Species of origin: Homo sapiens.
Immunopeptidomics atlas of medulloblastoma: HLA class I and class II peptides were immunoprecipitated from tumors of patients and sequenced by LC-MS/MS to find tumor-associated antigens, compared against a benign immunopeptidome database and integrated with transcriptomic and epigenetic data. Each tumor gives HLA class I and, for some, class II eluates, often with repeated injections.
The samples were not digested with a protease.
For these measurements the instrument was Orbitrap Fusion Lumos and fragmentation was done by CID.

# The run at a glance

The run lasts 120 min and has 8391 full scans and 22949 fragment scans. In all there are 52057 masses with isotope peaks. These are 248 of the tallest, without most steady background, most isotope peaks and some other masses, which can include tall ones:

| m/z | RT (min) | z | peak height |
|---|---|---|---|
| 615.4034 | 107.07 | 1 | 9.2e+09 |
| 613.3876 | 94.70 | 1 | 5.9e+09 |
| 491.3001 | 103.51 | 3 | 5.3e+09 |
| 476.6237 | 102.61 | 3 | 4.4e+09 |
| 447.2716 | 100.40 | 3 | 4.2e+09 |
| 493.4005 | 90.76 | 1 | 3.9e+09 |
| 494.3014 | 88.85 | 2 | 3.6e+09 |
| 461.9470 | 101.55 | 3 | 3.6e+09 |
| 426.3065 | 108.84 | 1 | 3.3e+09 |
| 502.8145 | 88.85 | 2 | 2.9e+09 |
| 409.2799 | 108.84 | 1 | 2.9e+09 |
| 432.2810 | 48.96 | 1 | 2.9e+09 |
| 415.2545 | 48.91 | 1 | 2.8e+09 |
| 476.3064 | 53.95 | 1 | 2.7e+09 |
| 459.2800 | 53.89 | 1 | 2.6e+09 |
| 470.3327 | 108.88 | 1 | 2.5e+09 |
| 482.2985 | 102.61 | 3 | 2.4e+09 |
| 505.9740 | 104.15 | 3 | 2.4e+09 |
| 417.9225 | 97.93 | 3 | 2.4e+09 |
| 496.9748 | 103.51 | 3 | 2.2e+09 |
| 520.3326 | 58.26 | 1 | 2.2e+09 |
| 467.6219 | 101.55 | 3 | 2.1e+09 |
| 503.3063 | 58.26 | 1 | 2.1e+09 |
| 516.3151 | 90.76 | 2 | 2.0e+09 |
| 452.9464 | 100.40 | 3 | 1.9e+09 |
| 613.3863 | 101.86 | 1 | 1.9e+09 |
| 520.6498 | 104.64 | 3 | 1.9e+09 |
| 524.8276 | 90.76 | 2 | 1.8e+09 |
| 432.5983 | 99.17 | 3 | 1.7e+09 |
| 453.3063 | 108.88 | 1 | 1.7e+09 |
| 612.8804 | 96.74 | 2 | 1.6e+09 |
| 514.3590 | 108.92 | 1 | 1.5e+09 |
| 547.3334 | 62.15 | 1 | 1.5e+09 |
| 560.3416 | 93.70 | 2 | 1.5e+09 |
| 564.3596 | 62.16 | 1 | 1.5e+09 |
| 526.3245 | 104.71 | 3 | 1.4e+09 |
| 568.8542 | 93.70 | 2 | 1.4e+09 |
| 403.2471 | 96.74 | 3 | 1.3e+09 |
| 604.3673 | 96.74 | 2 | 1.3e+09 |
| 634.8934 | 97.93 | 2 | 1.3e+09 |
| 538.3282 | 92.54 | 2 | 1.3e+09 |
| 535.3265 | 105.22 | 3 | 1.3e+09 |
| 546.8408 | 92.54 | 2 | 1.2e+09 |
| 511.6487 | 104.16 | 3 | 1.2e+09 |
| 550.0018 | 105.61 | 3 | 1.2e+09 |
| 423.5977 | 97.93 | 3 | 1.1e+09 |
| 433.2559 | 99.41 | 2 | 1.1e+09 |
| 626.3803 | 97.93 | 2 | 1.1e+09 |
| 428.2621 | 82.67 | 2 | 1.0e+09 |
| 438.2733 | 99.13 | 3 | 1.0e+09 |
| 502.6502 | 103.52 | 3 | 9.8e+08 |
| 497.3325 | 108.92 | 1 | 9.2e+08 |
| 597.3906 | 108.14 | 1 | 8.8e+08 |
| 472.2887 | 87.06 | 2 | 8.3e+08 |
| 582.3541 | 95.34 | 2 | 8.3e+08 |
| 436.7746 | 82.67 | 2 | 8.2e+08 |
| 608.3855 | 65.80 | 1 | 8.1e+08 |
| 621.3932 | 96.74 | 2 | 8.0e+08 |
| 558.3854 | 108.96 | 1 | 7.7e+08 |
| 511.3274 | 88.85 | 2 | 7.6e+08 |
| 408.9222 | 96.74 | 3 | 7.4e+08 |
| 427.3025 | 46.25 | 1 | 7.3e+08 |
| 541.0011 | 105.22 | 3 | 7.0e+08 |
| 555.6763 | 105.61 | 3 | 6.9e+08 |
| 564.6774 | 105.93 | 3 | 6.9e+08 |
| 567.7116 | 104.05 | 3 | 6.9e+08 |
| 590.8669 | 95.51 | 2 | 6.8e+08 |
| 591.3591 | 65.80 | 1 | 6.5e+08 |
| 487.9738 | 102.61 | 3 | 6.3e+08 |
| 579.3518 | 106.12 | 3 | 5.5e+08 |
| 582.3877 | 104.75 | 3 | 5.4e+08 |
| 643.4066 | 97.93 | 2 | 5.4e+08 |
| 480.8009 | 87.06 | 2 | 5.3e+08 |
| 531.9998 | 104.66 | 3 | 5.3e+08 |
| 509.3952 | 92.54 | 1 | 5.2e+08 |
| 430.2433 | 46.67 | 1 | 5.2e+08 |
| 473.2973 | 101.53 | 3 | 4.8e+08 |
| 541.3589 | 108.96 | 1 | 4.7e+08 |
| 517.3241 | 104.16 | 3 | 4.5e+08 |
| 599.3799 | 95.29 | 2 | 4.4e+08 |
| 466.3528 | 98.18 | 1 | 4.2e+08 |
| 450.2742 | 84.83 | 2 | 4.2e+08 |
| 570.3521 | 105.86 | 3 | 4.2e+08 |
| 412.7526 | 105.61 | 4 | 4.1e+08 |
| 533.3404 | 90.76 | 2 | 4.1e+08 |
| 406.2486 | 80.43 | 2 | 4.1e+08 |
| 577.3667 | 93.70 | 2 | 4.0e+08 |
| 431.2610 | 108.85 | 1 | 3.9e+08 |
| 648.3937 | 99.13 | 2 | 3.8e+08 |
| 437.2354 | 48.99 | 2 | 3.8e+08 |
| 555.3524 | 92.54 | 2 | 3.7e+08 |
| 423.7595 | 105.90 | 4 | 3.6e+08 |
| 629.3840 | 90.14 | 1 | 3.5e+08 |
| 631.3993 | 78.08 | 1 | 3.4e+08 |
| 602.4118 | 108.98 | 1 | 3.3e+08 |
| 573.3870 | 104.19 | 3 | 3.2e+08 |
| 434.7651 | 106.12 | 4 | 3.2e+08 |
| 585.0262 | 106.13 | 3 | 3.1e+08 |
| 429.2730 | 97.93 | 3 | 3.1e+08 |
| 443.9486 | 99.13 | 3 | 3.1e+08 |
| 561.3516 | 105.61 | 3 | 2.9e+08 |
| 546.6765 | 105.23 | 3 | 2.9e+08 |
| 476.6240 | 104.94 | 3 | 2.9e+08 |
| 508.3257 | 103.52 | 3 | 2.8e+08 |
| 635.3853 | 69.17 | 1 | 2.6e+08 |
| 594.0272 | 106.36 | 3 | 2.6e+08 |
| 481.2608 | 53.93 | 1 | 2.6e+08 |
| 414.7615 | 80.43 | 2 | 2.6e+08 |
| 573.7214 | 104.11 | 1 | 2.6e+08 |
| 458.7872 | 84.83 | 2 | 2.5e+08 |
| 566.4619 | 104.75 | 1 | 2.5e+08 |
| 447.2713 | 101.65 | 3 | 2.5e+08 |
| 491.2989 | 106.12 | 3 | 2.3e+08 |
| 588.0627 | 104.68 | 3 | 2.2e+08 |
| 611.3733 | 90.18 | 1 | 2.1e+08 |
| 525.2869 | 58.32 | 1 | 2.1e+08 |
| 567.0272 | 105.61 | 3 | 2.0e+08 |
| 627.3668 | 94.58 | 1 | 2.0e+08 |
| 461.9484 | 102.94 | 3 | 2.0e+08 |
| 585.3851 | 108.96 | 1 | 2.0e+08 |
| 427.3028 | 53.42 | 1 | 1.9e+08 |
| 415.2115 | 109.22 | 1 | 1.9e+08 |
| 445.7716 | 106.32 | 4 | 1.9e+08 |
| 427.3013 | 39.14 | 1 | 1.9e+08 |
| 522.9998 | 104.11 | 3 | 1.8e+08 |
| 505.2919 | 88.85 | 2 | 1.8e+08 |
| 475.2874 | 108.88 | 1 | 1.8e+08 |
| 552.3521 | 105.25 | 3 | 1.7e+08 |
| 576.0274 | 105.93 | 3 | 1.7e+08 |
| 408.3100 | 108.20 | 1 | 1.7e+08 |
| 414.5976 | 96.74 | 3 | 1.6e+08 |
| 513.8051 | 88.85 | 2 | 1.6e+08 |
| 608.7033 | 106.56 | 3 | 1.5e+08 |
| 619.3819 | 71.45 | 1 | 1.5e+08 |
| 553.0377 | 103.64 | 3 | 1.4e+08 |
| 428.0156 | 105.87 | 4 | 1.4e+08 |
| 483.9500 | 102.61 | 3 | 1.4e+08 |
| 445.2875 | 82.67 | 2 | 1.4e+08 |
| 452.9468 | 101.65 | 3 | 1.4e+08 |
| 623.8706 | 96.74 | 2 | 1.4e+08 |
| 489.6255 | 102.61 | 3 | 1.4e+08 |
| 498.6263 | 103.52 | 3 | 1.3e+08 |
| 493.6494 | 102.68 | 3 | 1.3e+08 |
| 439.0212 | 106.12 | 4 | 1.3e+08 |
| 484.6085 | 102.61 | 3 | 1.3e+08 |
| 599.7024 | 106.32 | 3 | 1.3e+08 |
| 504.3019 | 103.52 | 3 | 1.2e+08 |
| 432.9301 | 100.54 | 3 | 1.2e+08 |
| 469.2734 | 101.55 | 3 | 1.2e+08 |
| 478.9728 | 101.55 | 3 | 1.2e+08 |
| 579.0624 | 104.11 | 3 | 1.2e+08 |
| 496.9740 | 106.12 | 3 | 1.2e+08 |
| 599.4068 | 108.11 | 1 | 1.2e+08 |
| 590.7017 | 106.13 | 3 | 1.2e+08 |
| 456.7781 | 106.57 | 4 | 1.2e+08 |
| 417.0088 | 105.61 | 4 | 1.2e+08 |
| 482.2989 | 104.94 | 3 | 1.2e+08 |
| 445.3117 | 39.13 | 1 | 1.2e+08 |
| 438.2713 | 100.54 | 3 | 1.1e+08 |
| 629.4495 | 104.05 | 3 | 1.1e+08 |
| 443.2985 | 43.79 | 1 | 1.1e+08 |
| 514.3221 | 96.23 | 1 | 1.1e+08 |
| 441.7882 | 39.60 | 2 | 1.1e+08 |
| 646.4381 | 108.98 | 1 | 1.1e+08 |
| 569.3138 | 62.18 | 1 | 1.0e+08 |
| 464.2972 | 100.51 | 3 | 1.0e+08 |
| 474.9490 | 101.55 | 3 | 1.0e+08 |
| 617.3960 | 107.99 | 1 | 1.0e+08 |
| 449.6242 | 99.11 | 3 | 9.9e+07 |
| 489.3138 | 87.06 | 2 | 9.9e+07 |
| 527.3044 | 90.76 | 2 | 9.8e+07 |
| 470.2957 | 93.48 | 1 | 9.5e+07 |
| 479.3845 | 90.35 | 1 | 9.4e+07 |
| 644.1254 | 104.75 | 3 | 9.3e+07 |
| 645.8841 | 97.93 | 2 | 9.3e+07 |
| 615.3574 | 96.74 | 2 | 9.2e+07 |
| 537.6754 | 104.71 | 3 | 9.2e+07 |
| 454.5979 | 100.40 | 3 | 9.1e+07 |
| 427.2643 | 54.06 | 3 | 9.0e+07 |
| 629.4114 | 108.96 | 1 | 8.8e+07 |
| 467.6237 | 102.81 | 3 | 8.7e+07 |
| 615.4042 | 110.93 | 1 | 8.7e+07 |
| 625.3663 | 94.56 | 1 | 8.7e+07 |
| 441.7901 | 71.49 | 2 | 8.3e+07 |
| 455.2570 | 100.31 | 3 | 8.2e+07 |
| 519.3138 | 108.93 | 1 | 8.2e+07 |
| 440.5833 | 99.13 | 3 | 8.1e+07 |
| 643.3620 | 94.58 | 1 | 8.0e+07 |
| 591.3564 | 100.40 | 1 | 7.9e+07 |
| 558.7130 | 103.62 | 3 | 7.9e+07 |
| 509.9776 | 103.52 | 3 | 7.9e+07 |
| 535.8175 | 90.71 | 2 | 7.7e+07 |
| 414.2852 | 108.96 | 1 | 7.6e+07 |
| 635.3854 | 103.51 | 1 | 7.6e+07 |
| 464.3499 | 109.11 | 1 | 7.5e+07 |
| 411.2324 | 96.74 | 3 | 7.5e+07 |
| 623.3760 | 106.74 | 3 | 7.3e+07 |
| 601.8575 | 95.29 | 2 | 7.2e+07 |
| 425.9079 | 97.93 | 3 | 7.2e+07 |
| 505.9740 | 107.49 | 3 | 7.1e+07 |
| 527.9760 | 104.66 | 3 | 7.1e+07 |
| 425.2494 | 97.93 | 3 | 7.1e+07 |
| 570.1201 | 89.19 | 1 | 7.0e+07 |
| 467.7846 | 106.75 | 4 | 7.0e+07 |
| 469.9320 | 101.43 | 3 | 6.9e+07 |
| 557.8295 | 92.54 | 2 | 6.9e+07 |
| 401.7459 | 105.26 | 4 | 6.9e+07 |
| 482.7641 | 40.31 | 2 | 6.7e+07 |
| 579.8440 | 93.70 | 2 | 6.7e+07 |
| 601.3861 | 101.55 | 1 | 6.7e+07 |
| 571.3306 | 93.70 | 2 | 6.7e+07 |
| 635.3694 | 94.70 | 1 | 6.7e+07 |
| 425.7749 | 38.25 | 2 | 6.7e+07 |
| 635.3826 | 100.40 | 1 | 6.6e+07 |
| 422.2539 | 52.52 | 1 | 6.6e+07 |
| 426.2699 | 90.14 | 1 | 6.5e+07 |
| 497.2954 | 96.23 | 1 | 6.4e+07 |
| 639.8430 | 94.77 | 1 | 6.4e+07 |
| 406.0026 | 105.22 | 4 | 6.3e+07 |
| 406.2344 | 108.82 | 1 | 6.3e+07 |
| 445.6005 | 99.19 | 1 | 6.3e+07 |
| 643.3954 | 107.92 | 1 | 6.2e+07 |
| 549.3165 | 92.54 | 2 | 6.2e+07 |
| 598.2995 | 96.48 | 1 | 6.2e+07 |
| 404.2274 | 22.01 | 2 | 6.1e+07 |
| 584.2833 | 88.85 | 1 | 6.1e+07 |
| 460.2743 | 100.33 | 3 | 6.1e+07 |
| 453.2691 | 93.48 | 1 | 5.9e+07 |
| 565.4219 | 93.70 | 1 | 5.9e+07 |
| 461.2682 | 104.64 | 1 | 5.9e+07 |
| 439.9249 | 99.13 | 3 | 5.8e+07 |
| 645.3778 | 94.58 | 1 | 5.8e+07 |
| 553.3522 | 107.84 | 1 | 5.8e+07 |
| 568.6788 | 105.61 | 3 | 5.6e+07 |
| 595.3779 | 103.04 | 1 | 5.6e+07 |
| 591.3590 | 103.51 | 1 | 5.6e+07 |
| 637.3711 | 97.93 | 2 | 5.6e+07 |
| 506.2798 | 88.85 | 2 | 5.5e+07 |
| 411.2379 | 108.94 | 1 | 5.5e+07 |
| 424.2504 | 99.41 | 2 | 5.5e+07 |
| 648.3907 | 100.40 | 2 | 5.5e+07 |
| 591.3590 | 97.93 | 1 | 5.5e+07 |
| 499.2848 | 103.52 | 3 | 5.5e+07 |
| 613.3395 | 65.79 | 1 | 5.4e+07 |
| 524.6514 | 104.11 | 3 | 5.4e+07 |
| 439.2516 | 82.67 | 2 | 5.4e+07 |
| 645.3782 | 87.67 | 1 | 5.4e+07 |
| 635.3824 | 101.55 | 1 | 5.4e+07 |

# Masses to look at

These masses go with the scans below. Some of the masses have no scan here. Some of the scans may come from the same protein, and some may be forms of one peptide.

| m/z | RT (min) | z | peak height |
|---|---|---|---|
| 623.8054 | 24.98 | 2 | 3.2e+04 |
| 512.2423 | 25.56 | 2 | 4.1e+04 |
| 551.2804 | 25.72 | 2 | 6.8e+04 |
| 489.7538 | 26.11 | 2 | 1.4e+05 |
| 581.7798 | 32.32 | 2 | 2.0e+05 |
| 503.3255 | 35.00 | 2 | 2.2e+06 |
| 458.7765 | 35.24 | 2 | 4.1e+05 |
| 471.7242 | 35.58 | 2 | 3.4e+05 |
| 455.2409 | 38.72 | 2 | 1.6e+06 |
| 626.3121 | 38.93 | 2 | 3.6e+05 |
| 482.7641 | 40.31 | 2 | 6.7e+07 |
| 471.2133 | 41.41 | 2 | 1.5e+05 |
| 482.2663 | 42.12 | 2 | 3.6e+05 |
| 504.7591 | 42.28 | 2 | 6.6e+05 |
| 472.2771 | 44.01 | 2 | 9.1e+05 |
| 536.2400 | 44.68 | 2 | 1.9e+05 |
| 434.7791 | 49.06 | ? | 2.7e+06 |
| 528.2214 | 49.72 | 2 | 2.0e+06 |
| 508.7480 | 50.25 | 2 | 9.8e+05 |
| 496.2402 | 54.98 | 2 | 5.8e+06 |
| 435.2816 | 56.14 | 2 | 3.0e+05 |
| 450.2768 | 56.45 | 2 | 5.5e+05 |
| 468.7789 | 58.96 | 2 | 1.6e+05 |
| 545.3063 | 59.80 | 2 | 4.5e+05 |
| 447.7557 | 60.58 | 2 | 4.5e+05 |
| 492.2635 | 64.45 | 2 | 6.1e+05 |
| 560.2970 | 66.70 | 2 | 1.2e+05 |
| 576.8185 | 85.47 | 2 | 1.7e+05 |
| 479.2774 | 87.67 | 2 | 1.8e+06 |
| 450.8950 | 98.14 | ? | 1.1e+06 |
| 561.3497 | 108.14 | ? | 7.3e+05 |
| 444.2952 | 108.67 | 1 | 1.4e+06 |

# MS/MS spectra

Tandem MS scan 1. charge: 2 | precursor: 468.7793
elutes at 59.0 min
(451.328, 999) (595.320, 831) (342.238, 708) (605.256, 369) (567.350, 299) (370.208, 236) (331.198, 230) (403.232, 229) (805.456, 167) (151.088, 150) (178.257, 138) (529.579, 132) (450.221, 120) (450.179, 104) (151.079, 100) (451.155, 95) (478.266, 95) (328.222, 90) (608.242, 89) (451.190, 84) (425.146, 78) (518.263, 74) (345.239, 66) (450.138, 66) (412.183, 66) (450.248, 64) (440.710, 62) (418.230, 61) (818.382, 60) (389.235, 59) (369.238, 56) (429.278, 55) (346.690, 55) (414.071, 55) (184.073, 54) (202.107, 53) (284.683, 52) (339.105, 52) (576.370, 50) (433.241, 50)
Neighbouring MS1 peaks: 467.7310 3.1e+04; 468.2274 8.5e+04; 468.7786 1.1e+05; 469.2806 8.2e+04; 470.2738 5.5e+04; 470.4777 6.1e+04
Candidate: IQQPQPLI, doubtful; or QVAAPGAPLI, doubtful
More than one peptide fits the precursor and some of the fragments.
Peak identities (first sequence): 342.238: y3, 370.208: b3, 567.350: y5, 595.320: b5, 805.456: b7

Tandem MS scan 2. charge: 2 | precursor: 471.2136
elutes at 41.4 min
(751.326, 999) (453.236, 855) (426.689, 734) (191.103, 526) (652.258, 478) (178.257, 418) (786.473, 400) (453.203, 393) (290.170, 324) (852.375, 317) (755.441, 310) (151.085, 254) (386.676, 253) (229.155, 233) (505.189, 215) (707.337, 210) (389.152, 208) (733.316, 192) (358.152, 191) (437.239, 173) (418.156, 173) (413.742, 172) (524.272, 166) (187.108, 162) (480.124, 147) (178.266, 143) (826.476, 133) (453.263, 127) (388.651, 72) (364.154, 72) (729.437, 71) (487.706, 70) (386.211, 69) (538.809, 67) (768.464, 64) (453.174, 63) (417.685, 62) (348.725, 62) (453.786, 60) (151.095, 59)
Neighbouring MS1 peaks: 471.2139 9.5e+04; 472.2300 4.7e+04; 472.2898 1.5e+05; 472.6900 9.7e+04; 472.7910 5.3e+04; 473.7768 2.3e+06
Candidate: SEGGSSFVTA, confident
Peak identities: 191.103: y2, 290.170: y3, 418.156: b5, 437.239: y4, 505.189: b6, 524.272: y5, 652.258: b7, 707.337: y8-H2O, 733.316: b8-H2O, 751.326: b8, 852.375: b9

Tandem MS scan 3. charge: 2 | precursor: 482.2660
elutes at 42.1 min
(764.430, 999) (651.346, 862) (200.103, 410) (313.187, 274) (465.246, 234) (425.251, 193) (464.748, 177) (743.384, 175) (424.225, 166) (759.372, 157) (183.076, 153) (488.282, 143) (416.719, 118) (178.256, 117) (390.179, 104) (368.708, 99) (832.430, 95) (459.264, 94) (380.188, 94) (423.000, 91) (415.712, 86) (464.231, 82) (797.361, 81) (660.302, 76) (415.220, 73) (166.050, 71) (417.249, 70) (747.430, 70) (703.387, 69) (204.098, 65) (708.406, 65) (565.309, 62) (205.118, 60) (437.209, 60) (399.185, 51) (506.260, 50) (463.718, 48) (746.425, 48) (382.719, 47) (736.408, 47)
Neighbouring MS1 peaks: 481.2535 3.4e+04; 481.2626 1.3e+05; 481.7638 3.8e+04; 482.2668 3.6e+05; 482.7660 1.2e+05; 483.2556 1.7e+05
Candidate: AQIYAREI, confident
Peak identities: 183.076: b2-NH3, 200.103: b2, 313.187: b3, 382.719: y6++, 416.719: b7++, 417.249: y3, 488.282: y4, 651.346: y5, 703.387: b6, 746.425: y6-H2O, 764.430: y6, 832.430: b7

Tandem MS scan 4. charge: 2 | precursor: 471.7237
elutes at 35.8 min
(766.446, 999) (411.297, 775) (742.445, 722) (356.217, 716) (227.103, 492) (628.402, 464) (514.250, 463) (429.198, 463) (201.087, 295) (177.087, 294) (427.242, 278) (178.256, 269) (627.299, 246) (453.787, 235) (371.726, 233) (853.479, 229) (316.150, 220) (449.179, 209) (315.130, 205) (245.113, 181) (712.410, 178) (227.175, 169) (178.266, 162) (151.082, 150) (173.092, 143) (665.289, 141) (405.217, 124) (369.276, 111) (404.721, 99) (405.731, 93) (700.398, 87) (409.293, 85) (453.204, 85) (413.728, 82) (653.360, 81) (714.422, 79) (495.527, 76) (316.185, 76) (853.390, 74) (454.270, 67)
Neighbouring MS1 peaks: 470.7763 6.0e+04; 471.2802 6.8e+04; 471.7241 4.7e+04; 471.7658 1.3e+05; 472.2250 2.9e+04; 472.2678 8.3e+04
Candidate: AEVEPTPEA, confident
Peak identities: 173.092: a2, 201.087: b2, 316.150: y3, 429.198: b4, 514.250: y5, 627.299: b6, 853.390: b8
Likely also present: AENPKLISA/2 at m/z 471.77, with 177.087: y2, 315.130: b3, 628.402: y6, 653.360: b6, 742.445: y7, 766.446: b7, 853.479: b8

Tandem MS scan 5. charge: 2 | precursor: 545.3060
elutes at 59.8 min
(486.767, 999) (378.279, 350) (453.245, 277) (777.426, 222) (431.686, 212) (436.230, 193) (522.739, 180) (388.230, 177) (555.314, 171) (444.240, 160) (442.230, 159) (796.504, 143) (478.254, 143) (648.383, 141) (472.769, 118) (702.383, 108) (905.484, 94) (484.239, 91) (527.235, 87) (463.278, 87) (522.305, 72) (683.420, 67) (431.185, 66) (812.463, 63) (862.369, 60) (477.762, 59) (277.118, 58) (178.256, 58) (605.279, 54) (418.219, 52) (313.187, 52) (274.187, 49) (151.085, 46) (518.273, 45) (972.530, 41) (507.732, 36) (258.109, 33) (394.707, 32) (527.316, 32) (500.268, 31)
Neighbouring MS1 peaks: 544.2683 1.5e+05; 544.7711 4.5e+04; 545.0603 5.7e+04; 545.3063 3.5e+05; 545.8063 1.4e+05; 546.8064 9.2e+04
Candidate: AIQEIFNRV, confident
Peak identities: 258.109: internal QE, 274.187: y2, 313.187: b3, 388.230: y3, 418.219: internal FNR, 442.230: b4, 444.240: y7-H2O++, 453.245: y7++, 477.762: b8-H2O++, 478.254: b8-NH3++, 486.767: b8++, 518.273: y4-NH3, 527.316: a5, 555.314: b5, 648.383: y5, 702.383: b6, 777.426: y6, 905.484: y7, 972.530: b8

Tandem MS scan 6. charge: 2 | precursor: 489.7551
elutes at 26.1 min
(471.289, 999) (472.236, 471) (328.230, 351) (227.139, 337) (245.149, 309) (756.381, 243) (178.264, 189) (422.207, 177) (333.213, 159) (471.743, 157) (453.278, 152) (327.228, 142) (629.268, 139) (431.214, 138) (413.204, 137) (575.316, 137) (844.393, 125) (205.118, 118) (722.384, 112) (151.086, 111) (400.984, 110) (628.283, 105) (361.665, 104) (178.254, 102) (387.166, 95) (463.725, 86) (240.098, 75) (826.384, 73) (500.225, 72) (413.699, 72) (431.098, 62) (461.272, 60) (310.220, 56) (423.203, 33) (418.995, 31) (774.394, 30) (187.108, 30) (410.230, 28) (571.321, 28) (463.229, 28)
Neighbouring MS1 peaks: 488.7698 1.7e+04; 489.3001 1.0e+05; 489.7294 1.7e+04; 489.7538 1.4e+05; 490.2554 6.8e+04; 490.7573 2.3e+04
Candidate: QQFNQKSV, confident
Peak identities: 187.108: y2-H2O, 205.118: y2, 240.098: b2-NH3, 333.213: y3, 387.166: b3-NH3, 422.207: b7-H2O++, 431.214: b7++, 461.272: y4, 500.225: b4-H2O, 575.316: y5, 628.283: b5-H2O, 629.268: b5-NH3, 722.384: y6, 756.381: b6-H2O, 774.394: b6, 844.393: b7-NH3

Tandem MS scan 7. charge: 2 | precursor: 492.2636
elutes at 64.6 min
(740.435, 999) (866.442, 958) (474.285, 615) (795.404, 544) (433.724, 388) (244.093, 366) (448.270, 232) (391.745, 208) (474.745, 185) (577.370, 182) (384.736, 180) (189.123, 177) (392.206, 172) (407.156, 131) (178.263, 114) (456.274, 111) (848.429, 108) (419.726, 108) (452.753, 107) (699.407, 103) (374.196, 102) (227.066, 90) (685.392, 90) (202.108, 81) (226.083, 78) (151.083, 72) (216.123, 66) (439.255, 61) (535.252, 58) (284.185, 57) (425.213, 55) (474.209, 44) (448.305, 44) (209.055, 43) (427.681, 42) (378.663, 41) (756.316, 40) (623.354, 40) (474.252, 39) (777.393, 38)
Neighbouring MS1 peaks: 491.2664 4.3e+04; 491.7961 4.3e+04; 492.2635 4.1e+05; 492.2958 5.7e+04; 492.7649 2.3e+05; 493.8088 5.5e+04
Candidate: DQYKFLAV, confident
Peak identities: 189.123: y2, 226.083: b2-H2O, 227.066: b2-NH3, 244.093: b2, 407.156: b3, 425.213: b7-NH3++, 433.724: b7++, 535.252: b4, 577.370: y5, 740.435: y6, 777.393: b6-H2O, 795.404: b6, 848.429: b7-H2O, 866.442: b7

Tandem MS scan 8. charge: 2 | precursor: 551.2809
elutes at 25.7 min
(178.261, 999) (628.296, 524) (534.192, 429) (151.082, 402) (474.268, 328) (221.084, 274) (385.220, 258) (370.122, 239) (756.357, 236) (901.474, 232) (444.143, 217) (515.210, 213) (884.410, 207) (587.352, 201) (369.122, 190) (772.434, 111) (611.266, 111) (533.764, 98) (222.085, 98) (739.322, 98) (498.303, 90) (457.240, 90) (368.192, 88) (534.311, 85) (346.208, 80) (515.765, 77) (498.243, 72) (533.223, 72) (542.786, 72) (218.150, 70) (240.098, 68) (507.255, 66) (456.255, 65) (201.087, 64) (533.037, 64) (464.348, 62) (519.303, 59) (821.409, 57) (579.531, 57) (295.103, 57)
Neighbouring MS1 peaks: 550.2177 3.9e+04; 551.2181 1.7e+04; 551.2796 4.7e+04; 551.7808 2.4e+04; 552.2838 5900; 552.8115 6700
Candidate: AEENALQQKA, confident
Peak identities: 201.087: b2, 218.150: y2, 346.208: y3, 385.220: internal QQK, 456.255: y4-H2O, 457.240: y4-NH3, 474.268: y4, 498.243: b9-NH3++, 498.303: internal LQQK, 515.210: b5, 515.765: y9++, 587.352: y5, 611.266: b6-NH3, 628.296: b6, 739.322: b7-NH3, 756.357: b7, 772.434: y7, 884.410: b8, 901.474: y8

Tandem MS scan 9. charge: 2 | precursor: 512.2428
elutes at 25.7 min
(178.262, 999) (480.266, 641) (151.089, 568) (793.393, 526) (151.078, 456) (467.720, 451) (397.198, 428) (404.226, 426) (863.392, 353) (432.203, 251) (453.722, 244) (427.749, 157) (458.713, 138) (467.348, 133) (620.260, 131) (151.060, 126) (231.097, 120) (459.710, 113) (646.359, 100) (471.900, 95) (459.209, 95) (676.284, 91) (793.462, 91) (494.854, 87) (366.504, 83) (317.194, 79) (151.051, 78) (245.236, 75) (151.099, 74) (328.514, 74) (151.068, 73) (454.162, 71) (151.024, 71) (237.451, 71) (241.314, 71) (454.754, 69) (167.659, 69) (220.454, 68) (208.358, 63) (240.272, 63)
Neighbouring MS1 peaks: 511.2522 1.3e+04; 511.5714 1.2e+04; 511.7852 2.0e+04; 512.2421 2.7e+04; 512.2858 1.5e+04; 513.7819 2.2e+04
Candidate: TEM[Oxidation]EISRAA, confident
Peak identities: 231.097: b2, 317.194: y3, 397.198: y7++, 404.226: y4, 432.203: b7++, 458.713: b8-H2O++, 459.209: b8-NH3++, 467.720: b8++, 620.260: b5, 646.359: y6, 793.393: y7, 863.392: b7

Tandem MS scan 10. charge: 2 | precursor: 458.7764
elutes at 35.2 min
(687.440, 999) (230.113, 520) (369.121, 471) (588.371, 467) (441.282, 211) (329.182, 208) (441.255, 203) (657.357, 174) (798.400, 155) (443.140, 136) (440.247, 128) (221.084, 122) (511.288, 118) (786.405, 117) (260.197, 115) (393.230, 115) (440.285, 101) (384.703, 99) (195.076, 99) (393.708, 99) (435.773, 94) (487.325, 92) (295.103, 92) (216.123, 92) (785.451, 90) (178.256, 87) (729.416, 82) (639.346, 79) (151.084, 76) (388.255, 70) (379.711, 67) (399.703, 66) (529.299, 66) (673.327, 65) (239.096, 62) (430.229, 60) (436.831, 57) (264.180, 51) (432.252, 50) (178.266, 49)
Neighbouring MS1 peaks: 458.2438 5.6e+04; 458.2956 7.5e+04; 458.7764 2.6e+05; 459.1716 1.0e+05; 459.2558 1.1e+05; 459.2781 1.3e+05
Candidate: TQVTVQKI, confident
Peak identities: 230.113: b2, 260.197: y2, 329.182: b3, 388.255: y3, 393.230: b7++, 430.229: b4, 487.325: y4, 511.288: b5-H2O, 529.299: b5, 588.371: y5, 639.346: b6-H2O, 657.357: b6, 687.440: y6, 785.451: b7

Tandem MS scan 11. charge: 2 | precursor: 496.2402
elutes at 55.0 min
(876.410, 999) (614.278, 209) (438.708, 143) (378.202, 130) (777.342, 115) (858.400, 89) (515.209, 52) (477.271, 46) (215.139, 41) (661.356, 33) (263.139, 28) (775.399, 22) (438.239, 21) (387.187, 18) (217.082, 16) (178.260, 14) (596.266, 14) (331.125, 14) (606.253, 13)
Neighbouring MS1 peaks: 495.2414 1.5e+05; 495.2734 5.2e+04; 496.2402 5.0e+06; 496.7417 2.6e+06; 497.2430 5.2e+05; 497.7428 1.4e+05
Candidate: SENPSVYVP, confident
Peak identities: 215.139: y2, 217.082: b2, 263.139: internal VY, 331.125: b3, 378.202: y3, 477.271: y4, 515.209: b5, 596.266: b6-H2O, 614.278: b6, 661.356: y6, 775.399: y7, 777.342: b7, 858.400: b8-H2O, 876.410: b8

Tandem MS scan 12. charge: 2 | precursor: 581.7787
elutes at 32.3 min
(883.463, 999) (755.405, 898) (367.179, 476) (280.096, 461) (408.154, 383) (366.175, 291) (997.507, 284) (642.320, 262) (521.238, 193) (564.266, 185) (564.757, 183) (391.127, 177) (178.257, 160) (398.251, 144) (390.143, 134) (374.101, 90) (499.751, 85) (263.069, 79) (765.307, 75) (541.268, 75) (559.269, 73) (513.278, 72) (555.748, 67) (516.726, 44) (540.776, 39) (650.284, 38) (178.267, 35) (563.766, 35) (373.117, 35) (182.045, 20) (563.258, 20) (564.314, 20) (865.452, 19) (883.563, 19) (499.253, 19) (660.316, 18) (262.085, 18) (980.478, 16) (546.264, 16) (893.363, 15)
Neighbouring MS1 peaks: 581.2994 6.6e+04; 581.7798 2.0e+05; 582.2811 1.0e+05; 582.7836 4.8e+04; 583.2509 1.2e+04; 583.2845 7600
Candidate: RLQDEIQNM[Oxidation], confident
Peak identities: 262.085: y2-H2O, 263.069: y2-NH3, 280.096: y2, 390.143: y3-H2O, 391.127: y3-NH3, 398.251: b3, 408.154: y3, 499.253: b8++, 513.278: b4, 521.238: y4, 642.320: b5, 650.284: y5, 755.405: b6, 765.307: y6, 865.452: b7-H2O, 883.463: b7, 893.363: y7, 980.478: b8-NH3, 997.507: b8

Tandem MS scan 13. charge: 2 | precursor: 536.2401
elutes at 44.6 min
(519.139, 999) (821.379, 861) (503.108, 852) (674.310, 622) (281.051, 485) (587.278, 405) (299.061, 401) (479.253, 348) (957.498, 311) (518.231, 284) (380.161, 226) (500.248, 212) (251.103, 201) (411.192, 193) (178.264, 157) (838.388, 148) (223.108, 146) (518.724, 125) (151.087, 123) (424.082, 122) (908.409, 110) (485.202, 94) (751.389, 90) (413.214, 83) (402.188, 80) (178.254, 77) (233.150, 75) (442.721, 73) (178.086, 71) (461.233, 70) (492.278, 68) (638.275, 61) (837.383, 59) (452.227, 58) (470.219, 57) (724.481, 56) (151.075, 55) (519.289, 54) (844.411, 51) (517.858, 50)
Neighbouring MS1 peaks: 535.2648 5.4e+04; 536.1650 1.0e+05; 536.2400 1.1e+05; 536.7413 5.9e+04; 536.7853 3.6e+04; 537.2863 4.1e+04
Candidate: YSFSSSSIGH, confident
Peak identities: 223.108: a2, 251.103: b2, 380.161: b3-H2O, 402.188: y8-H2O++, 411.192: y8++, 413.214: y4, 485.202: b4, 500.248: y5, 587.278: y6, 674.310: y7, 821.379: y8, 908.409: y9

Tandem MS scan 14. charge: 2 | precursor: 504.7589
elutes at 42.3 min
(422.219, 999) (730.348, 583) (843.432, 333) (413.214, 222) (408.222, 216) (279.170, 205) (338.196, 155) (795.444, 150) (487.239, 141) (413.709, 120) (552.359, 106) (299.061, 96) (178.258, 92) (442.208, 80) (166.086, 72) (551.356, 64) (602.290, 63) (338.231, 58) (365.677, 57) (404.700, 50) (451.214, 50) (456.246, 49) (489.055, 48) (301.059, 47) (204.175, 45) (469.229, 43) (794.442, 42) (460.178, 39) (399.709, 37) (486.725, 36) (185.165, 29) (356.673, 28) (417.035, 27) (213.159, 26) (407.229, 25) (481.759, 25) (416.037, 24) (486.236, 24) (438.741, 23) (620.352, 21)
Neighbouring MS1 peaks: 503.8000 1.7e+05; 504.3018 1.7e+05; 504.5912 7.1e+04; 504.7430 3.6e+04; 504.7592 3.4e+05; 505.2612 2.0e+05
Candidate: SARDTAQIF, fairly confident
Peak identities: 166.086: y1, 279.170: y2, 356.673: b7-H2O++, 365.677: b7++, 407.229: y3, 413.214: b8-H2O++, 413.709: b8-NH3++, 422.219: b8++, 602.290: b6, 730.348: b7, 843.432: b8

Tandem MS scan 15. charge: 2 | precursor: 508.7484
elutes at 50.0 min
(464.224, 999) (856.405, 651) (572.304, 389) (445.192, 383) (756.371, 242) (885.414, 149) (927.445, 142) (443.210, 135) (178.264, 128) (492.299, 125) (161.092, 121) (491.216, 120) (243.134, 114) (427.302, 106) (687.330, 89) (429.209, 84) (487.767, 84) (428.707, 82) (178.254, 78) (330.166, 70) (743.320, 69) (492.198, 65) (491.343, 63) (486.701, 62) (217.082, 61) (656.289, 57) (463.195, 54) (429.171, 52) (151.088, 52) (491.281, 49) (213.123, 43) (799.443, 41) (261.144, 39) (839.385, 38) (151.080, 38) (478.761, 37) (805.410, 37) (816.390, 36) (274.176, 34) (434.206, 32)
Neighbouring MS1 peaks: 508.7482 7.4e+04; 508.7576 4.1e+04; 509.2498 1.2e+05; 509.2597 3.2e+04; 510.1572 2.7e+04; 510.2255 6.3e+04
Candidate: SEIDPNSIAA, confident
Peak identities: 161.092: y2, 217.082: b2, 243.134: internal EI, 274.176: y3, 330.166: b3, 445.192: b4, 572.304: y6, 656.289: b6, 687.330: y7, 743.320: b7, 839.385: b8-NH3, 856.405: b8, 927.445: b9

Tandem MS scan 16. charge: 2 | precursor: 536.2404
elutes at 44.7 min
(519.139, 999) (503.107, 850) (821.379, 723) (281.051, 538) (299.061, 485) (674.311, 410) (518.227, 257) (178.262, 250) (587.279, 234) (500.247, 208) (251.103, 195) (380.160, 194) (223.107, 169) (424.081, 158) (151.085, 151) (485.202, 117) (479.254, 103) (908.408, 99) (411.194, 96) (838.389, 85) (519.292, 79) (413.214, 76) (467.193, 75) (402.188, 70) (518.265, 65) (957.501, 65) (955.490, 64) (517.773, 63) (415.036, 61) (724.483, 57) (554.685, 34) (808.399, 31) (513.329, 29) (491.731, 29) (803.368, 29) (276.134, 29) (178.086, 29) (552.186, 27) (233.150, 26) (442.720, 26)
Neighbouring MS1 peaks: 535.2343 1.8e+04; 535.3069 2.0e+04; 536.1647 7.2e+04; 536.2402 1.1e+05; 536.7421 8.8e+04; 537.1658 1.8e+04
The same precursor as scan 13 and at about the same time. The peaks in common include that scan's b4, y4, y5, y6, y7, y8, y8++ and y9.
Candidate: YSFSSSSIGH, confident
Peak identities: 223.107: a2, 251.103: b2, 380.160: b3-H2O, 402.188: y8-H2O++, 411.194: y8++, 413.214: y4, 467.193: b4-H2O, 485.202: b4, 500.247: y5, 587.279: y6, 674.311: y7, 803.368: y8-H2O, 821.379: y8, 908.408: y9

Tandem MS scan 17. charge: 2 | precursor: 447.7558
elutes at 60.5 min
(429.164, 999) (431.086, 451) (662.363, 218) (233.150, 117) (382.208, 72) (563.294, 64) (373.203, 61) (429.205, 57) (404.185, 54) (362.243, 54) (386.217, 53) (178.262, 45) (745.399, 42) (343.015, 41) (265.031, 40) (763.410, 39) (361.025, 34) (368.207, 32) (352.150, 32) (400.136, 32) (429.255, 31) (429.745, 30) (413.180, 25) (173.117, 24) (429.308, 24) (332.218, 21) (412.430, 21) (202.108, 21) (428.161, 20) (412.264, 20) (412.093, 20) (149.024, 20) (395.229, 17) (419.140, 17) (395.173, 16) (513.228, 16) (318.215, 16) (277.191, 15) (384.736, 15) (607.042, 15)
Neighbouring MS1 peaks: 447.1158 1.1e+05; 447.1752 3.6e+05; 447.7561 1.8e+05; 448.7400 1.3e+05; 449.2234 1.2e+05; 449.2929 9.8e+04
Candidate: LSPQHVTI, doubtful; or GPHIASVTL, doubtful
More than one peptide fits the precursor and some of the fragments.
Peak identities (first sequence): 233.150: y2, 332.218: y3, 373.203: b7-H2O++, 382.208: b7++, 563.294: b5, 662.363: b6, 745.399: b7-H2O, 763.410: b7

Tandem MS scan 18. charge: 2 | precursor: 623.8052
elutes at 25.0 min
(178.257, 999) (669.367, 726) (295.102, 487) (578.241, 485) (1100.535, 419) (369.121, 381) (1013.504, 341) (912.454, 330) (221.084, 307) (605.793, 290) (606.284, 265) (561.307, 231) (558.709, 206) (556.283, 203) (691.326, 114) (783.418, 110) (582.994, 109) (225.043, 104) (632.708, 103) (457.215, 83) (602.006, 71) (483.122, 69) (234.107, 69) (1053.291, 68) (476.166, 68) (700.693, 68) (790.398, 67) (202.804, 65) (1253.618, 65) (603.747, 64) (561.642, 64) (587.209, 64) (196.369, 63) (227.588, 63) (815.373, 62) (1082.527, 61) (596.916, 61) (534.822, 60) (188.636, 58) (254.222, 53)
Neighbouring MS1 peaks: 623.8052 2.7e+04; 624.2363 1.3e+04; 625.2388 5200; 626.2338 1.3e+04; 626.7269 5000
Candidate: RDGQVINETSQ, confident
Peak identities: 234.107: y2, 457.215: b4, 556.283: b5, 578.241: y5, 669.367: b6, 691.326: y6, 783.418: b7, 790.398: y7, 912.454: b8, 1013.504: b9, 1082.527: b10-H2O, 1100.535: b10

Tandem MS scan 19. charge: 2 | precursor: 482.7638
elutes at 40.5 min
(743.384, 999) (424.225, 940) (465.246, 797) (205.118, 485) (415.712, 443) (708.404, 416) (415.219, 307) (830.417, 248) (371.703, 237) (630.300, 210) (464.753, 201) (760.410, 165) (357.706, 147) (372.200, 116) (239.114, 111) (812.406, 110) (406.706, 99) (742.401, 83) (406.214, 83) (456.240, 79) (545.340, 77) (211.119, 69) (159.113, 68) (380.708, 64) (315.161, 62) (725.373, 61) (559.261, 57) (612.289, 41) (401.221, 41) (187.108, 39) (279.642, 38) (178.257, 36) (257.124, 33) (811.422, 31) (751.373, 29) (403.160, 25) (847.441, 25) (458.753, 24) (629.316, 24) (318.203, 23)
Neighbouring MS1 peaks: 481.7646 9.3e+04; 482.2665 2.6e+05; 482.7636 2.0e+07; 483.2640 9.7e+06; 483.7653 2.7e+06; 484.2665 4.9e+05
Candidate: QQYRALSV, confident
Peak identities: 187.108: y2-H2O, 205.118: y2, 239.114: b2-H2O, 257.124: b2, 279.642: b4-H2O++, 315.161: b5-H2O++, 318.203: y3, 371.703: b6-H2O++, 372.200: b6-NH3++, 380.708: b6++, 403.160: b3-NH3, 415.219: b7-H2O++, 415.712: b7-NH3++, 424.225: b7++, 545.340: y5, 559.261: b4-NH3, 629.316: b5-H2O, 630.300: b5-NH3, 708.404: y6, 742.401: b6-H2O, 743.384: b6-NH3, 760.410: b6, 830.417: b7-NH3, 847.441: b7

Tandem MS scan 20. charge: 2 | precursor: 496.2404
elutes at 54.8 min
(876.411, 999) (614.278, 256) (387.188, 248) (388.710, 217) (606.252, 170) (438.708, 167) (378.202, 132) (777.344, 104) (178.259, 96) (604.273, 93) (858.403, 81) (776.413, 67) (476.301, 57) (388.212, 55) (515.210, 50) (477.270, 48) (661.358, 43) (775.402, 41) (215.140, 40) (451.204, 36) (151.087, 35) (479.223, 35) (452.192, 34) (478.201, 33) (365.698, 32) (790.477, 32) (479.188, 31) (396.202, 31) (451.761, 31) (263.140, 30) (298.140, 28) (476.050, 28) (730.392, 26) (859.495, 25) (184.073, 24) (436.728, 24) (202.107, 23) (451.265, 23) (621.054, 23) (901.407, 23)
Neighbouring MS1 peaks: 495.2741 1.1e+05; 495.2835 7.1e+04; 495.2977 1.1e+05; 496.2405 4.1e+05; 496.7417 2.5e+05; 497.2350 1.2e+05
The same precursor as scan 11 and at about the same time. The peaks in common include that scan's b6, b7, b8, y2, y3, y4, y6 and y7.
Candidate: SENPSVYVP, confident
Peak identities: 215.140: y2, 263.140: internal VY, 378.202: y3, 477.270: y4, 515.210: b5, 614.278: b6, 661.358: y6, 775.402: y7, 777.344: b7, 858.403: b8-H2O, 876.411: b8

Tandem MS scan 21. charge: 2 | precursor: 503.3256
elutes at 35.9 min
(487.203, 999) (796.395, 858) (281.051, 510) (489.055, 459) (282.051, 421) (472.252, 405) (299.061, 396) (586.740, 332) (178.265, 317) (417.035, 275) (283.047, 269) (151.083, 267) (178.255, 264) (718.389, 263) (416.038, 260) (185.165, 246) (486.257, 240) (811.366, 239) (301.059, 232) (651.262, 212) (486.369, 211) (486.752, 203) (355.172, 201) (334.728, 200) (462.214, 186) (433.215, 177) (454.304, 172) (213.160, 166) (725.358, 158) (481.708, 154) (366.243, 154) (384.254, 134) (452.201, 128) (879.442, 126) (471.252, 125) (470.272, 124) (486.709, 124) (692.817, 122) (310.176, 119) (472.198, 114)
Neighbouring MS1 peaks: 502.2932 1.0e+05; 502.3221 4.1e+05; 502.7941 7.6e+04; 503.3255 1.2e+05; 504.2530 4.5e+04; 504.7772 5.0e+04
Candidate: not identified

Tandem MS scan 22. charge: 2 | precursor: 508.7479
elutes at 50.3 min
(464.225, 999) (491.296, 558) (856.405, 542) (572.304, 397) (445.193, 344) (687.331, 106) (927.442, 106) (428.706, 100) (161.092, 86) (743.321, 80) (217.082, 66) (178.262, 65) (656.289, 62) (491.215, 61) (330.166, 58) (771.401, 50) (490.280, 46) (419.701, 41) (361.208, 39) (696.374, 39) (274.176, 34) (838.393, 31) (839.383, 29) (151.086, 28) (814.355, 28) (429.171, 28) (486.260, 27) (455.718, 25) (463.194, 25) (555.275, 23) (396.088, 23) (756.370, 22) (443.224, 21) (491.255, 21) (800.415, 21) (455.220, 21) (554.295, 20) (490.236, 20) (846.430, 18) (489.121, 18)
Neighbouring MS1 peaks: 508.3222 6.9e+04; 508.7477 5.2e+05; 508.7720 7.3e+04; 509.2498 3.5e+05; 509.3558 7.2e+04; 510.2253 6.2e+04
The same precursor as scan 15 and at about the same time. Recurring here: that scan's b6, b7, b8, b9, y2, y3, y6 and y7.
Candidate: SEIDPNSIAA, confident
Peak identities: 161.092: y2, 217.082: b2, 274.176: y3, 330.166: b3, 361.208: y4, 445.193: b4, 554.295: y6-H2O, 555.275: y6-NH3, 572.304: y6, 656.289: b6, 687.331: y7, 743.321: b7, 800.415: y8, 838.393: b8-H2O, 839.383: b8-NH3, 856.405: b8, 927.442: b9

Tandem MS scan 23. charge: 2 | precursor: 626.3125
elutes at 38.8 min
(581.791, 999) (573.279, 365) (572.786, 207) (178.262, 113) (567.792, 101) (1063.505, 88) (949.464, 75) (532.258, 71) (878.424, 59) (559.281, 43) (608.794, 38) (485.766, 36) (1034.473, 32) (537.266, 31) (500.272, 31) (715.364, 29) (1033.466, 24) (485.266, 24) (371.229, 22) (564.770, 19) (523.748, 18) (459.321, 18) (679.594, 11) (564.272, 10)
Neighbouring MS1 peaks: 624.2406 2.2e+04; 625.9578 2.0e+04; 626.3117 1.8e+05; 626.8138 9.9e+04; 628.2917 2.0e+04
Candidate: KEIENTYANVA, confident
Peak identities: 371.229: b3, 500.272: b4, 523.748: b9-NH3++, 532.258: b9++, 537.266: y5, 572.786: b10-H2O++, 573.279: b10-NH3++, 581.791: b10++, 715.364: b6, 878.424: b7, 949.464: b8, 1063.505: b9

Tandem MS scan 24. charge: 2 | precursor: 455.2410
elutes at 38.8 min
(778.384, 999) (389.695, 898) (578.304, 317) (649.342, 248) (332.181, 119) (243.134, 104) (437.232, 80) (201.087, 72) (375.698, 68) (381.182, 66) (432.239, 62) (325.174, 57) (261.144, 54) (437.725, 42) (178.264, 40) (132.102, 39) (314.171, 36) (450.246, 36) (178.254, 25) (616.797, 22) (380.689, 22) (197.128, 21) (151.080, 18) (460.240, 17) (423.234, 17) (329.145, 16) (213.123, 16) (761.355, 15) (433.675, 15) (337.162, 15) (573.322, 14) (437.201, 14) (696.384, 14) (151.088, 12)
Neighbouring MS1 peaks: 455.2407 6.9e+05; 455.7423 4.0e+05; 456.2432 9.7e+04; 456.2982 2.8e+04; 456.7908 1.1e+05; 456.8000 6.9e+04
Candidate: HQALQAEI, confident
Peak identities: 132.102: y1, 201.087: internal AE, 243.134: y2-H2O, 261.144: y2, 314.171: y3-H2O, 325.174: b6++, 329.145: internal QAE, 332.181: y3, 337.162: b3, 380.689: b7-H2O++, 381.182: b7-NH3++, 389.695: b7++, 432.239: b4-H2O, 450.246: b4, 460.240: y4, 573.322: y5, 578.304: b5, 649.342: b6, 761.355: b7-NH3, 778.384: b7

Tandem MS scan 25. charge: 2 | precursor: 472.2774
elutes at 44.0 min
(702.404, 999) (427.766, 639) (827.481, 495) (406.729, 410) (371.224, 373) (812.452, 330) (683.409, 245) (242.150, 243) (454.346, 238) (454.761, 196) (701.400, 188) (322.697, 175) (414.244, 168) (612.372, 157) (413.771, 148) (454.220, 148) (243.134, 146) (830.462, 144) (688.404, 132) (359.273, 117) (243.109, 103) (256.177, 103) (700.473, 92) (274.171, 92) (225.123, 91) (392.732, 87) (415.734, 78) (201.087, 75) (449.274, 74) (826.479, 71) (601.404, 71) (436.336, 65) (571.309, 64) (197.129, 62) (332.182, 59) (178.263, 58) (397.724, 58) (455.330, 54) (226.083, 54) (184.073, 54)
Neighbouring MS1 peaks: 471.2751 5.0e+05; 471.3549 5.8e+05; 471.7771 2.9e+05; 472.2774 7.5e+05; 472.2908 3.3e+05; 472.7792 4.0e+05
Candidate: IQKELAEI, tentative; or LQKELAEL, doubtful; or LQKEIAEL, doubtful; or IQKLEAEL, doubtful
Peak identities (first sequence): 201.087: internal AE, 225.123: b2-NH3, 242.150: b2, 243.134: y2-H2O, 332.182: y3, 397.724: b7-H2O++, 406.729: b7++, 415.734: y7++, 612.372: b5, 683.409: b6, 702.404: y6, 812.452: b7, 830.462: y7

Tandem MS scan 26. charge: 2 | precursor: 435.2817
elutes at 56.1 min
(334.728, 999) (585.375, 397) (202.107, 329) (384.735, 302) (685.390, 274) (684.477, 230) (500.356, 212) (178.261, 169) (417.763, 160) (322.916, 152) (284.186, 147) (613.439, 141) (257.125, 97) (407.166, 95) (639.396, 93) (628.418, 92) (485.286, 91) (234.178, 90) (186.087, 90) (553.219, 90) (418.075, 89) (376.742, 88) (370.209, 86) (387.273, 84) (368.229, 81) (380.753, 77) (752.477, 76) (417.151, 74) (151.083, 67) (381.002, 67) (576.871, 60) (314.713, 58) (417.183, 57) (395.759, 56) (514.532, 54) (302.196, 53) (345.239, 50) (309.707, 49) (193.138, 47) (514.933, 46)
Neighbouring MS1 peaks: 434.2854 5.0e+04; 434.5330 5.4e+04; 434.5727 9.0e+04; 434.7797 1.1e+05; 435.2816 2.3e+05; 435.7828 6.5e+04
Candidate: GQALLRLV, tentative; or GQAILRIV, tentative
The I/L forms fit the peaks equally well.
Peak identities (first sequence): 186.087: b2, 257.125: b3, 368.229: b7-NH3++, 370.209: b4, 376.742: b7++, 387.273: y3, 500.356: y4, 613.439: y5, 639.396: b6, 684.477: y6, 752.477: b7

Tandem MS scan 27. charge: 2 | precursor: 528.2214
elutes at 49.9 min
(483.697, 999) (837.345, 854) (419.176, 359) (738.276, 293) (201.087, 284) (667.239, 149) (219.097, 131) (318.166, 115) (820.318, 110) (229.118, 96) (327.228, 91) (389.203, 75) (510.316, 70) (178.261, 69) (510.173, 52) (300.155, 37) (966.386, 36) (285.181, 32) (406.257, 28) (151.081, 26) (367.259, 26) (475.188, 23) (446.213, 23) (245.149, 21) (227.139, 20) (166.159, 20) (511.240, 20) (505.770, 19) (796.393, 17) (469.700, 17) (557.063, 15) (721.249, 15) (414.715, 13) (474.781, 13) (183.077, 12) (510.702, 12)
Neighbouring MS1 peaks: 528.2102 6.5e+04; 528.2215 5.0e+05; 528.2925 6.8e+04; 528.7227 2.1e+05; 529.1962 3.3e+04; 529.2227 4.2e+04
Candidate: M[Oxidation]EENFAVEA, confident
Peak identities: 201.087: y2-H2O, 219.097: y2, 229.118: internal VE, 300.155: y3-H2O, 318.166: y3, 389.203: y4, 667.239: b5, 721.249: b6-NH3, 738.276: b6, 820.318: b7-NH3, 837.345: b7, 966.386: b8

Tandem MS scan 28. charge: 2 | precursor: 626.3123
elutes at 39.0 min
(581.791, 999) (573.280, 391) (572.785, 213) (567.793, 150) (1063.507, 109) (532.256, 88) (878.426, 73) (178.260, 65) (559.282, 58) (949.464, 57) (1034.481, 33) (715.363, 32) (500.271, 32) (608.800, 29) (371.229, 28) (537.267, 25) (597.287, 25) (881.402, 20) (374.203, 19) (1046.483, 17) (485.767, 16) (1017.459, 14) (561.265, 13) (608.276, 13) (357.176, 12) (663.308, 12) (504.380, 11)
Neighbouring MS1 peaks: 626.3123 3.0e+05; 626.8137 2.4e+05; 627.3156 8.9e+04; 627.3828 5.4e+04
The same precursor as scan 23 and at about the same time. Shared peaks include scan 23's b4, b6, b7, b8, b9, b9++, b10++ and y5.
Candidate: KEIENTYANVA, confident
Peak identities: 357.176: y4-NH3, 371.229: b3, 374.203: y4, 500.271: b4, 532.256: b9++, 537.267: y5, 572.785: b10-H2O++, 573.280: b10-NH3++, 581.791: b10++, 597.287: b5-NH3, 715.363: b6, 878.426: b7, 881.402: y8, 949.464: b8, 1046.483: b9-NH3, 1063.507: b9

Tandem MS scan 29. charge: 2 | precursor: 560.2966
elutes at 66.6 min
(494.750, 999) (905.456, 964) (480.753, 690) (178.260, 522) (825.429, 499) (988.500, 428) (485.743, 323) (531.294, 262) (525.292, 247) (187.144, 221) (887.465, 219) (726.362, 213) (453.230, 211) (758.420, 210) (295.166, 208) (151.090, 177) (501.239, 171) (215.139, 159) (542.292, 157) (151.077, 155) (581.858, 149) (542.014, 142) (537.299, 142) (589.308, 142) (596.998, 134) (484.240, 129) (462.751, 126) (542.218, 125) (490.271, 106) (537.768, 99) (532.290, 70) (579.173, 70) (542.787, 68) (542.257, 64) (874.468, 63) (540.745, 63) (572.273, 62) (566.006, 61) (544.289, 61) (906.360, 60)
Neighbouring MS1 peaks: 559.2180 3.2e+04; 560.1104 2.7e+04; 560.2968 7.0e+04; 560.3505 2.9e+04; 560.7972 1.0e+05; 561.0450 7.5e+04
Candidate: TLM[Oxidation]NLHVYI, confident
Peak identities: 187.144: a2, 215.139: b2, 295.166: y2, 453.230: y7++, 485.743: b8-H2O++, 494.750: b8++, 531.294: y4, 572.273: b5-NH3, 726.362: b6, 758.420: y6, 825.429: b7, 905.456: y7, 988.500: b8

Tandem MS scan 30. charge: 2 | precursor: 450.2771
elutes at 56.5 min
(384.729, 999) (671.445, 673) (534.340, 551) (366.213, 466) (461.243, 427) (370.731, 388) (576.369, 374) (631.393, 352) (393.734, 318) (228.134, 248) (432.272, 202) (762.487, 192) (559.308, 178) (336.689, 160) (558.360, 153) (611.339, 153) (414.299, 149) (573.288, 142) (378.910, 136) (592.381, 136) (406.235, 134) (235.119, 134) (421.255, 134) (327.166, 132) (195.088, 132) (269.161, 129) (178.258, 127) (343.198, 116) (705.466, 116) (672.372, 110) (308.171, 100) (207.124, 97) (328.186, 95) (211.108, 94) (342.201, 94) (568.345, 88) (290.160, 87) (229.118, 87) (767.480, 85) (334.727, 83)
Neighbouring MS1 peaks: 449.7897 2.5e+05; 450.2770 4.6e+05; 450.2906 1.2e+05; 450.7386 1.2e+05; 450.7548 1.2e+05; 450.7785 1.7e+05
Candidate: HGLLLPHI, confident
Peak identities: 195.088: b2, 269.161: y2, 290.160: b3-H2O, 308.171: b3, 366.213: y3, 384.729: b7++, 421.255: b4, 534.340: b5, 592.381: y5, 631.393: b6, 705.466: y6, 762.487: y7

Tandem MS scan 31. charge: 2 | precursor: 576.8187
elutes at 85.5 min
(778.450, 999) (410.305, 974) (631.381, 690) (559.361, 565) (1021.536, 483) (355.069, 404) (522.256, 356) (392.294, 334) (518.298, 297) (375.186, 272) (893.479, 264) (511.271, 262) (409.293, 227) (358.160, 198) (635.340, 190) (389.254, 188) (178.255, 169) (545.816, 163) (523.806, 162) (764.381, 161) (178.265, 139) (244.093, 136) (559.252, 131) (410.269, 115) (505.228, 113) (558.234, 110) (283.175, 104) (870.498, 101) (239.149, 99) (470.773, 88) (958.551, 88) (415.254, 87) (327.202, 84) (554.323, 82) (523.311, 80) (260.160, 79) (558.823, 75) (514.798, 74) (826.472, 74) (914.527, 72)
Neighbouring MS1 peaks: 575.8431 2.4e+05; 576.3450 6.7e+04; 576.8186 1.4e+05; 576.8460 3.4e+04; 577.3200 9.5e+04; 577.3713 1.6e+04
Candidate: KLFELFDQL, confident
Peak identities: 244.093: internal DQ, 260.160: y2, 358.160: y3-NH3, 375.186: y3, 389.254: b3, 505.228: y4-NH3, 511.271: b8++, 518.298: b4, 522.256: y4, 631.381: b5, 635.340: y5, 764.381: y6, 778.450: b6, 893.479: b7, 1021.536: b8

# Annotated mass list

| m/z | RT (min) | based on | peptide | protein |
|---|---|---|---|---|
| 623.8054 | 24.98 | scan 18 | RDGQVINETSQ | VIM |
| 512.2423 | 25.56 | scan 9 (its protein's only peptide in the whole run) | TEM[Oxidation]EISRAA | HYPK (rests on one peptide) |
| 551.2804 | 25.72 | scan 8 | AEENALQQKA | DSP |
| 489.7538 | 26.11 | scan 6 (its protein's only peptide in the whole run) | QQFNQKSV | THOC2 (rests on one peptide) |
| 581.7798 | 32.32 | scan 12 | RLQDEIQNM[Oxidation] | VIM |
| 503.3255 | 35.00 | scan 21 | unknown | - |
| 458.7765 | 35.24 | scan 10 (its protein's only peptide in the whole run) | TQVTVQKI | UVRAG (rests on one peptide) |
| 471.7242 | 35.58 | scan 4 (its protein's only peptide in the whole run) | AEVEPTPEA | HEXIM1 (rests on one peptide) |
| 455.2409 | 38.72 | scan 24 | HQALQAEI | SPTAN1 |
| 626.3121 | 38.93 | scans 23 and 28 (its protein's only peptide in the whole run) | KEIENTYANVA | CLIC2 (rests on one peptide) |
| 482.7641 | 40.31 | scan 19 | QQYRALSV | TUBB1 |
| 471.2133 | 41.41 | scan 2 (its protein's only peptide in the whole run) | SEGGSSFVTA | ZFYVE16 (rests on one peptide) |
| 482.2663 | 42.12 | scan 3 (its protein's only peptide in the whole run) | AQIYAREI | H6PD (rests on one peptide) |
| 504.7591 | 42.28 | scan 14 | SARDTAQIF | HLA-E |
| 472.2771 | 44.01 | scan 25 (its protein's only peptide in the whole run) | IQKELAEI (I or L uncertain) | UBE2E2 (or a close relative) (rests on one peptide) |
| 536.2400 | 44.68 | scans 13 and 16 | YSFSSSSIGH | DSP |
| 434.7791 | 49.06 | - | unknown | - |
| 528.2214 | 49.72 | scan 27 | M[Oxidation]EENFAVEA | VIM |
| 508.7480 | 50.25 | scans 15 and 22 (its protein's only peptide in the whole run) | SEIDPNSIAA | PDZRN3 (rests on one peptide) |
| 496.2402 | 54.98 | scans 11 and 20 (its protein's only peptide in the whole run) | SENPSVYVP | U2AF2 (rests on one peptide) |
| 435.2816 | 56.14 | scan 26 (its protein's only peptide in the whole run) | GQALLRLV (I or L uncertain) | ALKAL2 (or a close relative) (rests on one peptide) |
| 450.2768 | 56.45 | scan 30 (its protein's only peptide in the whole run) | HGLLLPHI | MTMR12 (rests on one peptide) |
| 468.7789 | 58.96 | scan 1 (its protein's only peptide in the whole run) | IQQPQPLI (only a guess) | YTHDF3, if the peptide is right (rests on one peptide) |
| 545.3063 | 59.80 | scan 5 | AIQEIFNRV | TUBB1 |
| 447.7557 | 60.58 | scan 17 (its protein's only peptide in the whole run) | LSPQHVTI (only a guess) | VPREB3, if the peptide is right (rests on one peptide) |
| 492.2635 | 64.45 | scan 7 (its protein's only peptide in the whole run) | DQYKFLAV | NDUFA4L2 (rests on one peptide) |
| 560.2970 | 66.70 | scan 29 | TLM[Oxidation]NLHVYI | CLPTM1 |
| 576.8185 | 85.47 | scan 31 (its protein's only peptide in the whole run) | KLFELFDQL | ABCG1 (rests on one peptide) |
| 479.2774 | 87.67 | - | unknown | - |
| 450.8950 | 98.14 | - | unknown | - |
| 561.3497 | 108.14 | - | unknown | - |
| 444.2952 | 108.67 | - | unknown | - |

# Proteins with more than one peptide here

- Scans 5 and 19: 2 peptides of Tubulin beta-1 chain (TUBB1, Q9H4B7). These scans cover residues 279-286 and 373-381 of its 451 residues.
- Scans 8, 13 and 16: 2 peptides of Desmoplakin (DSP, P15924). These scans cover residues 1270-1279 and 2862-2871 of its 2871 residues.
- Scans 12, 18 and 27: 3 peptides of Vimentin (VIM, P08670). These scans cover residues 347-355, 364-372 and 450-460 of its 466 residues.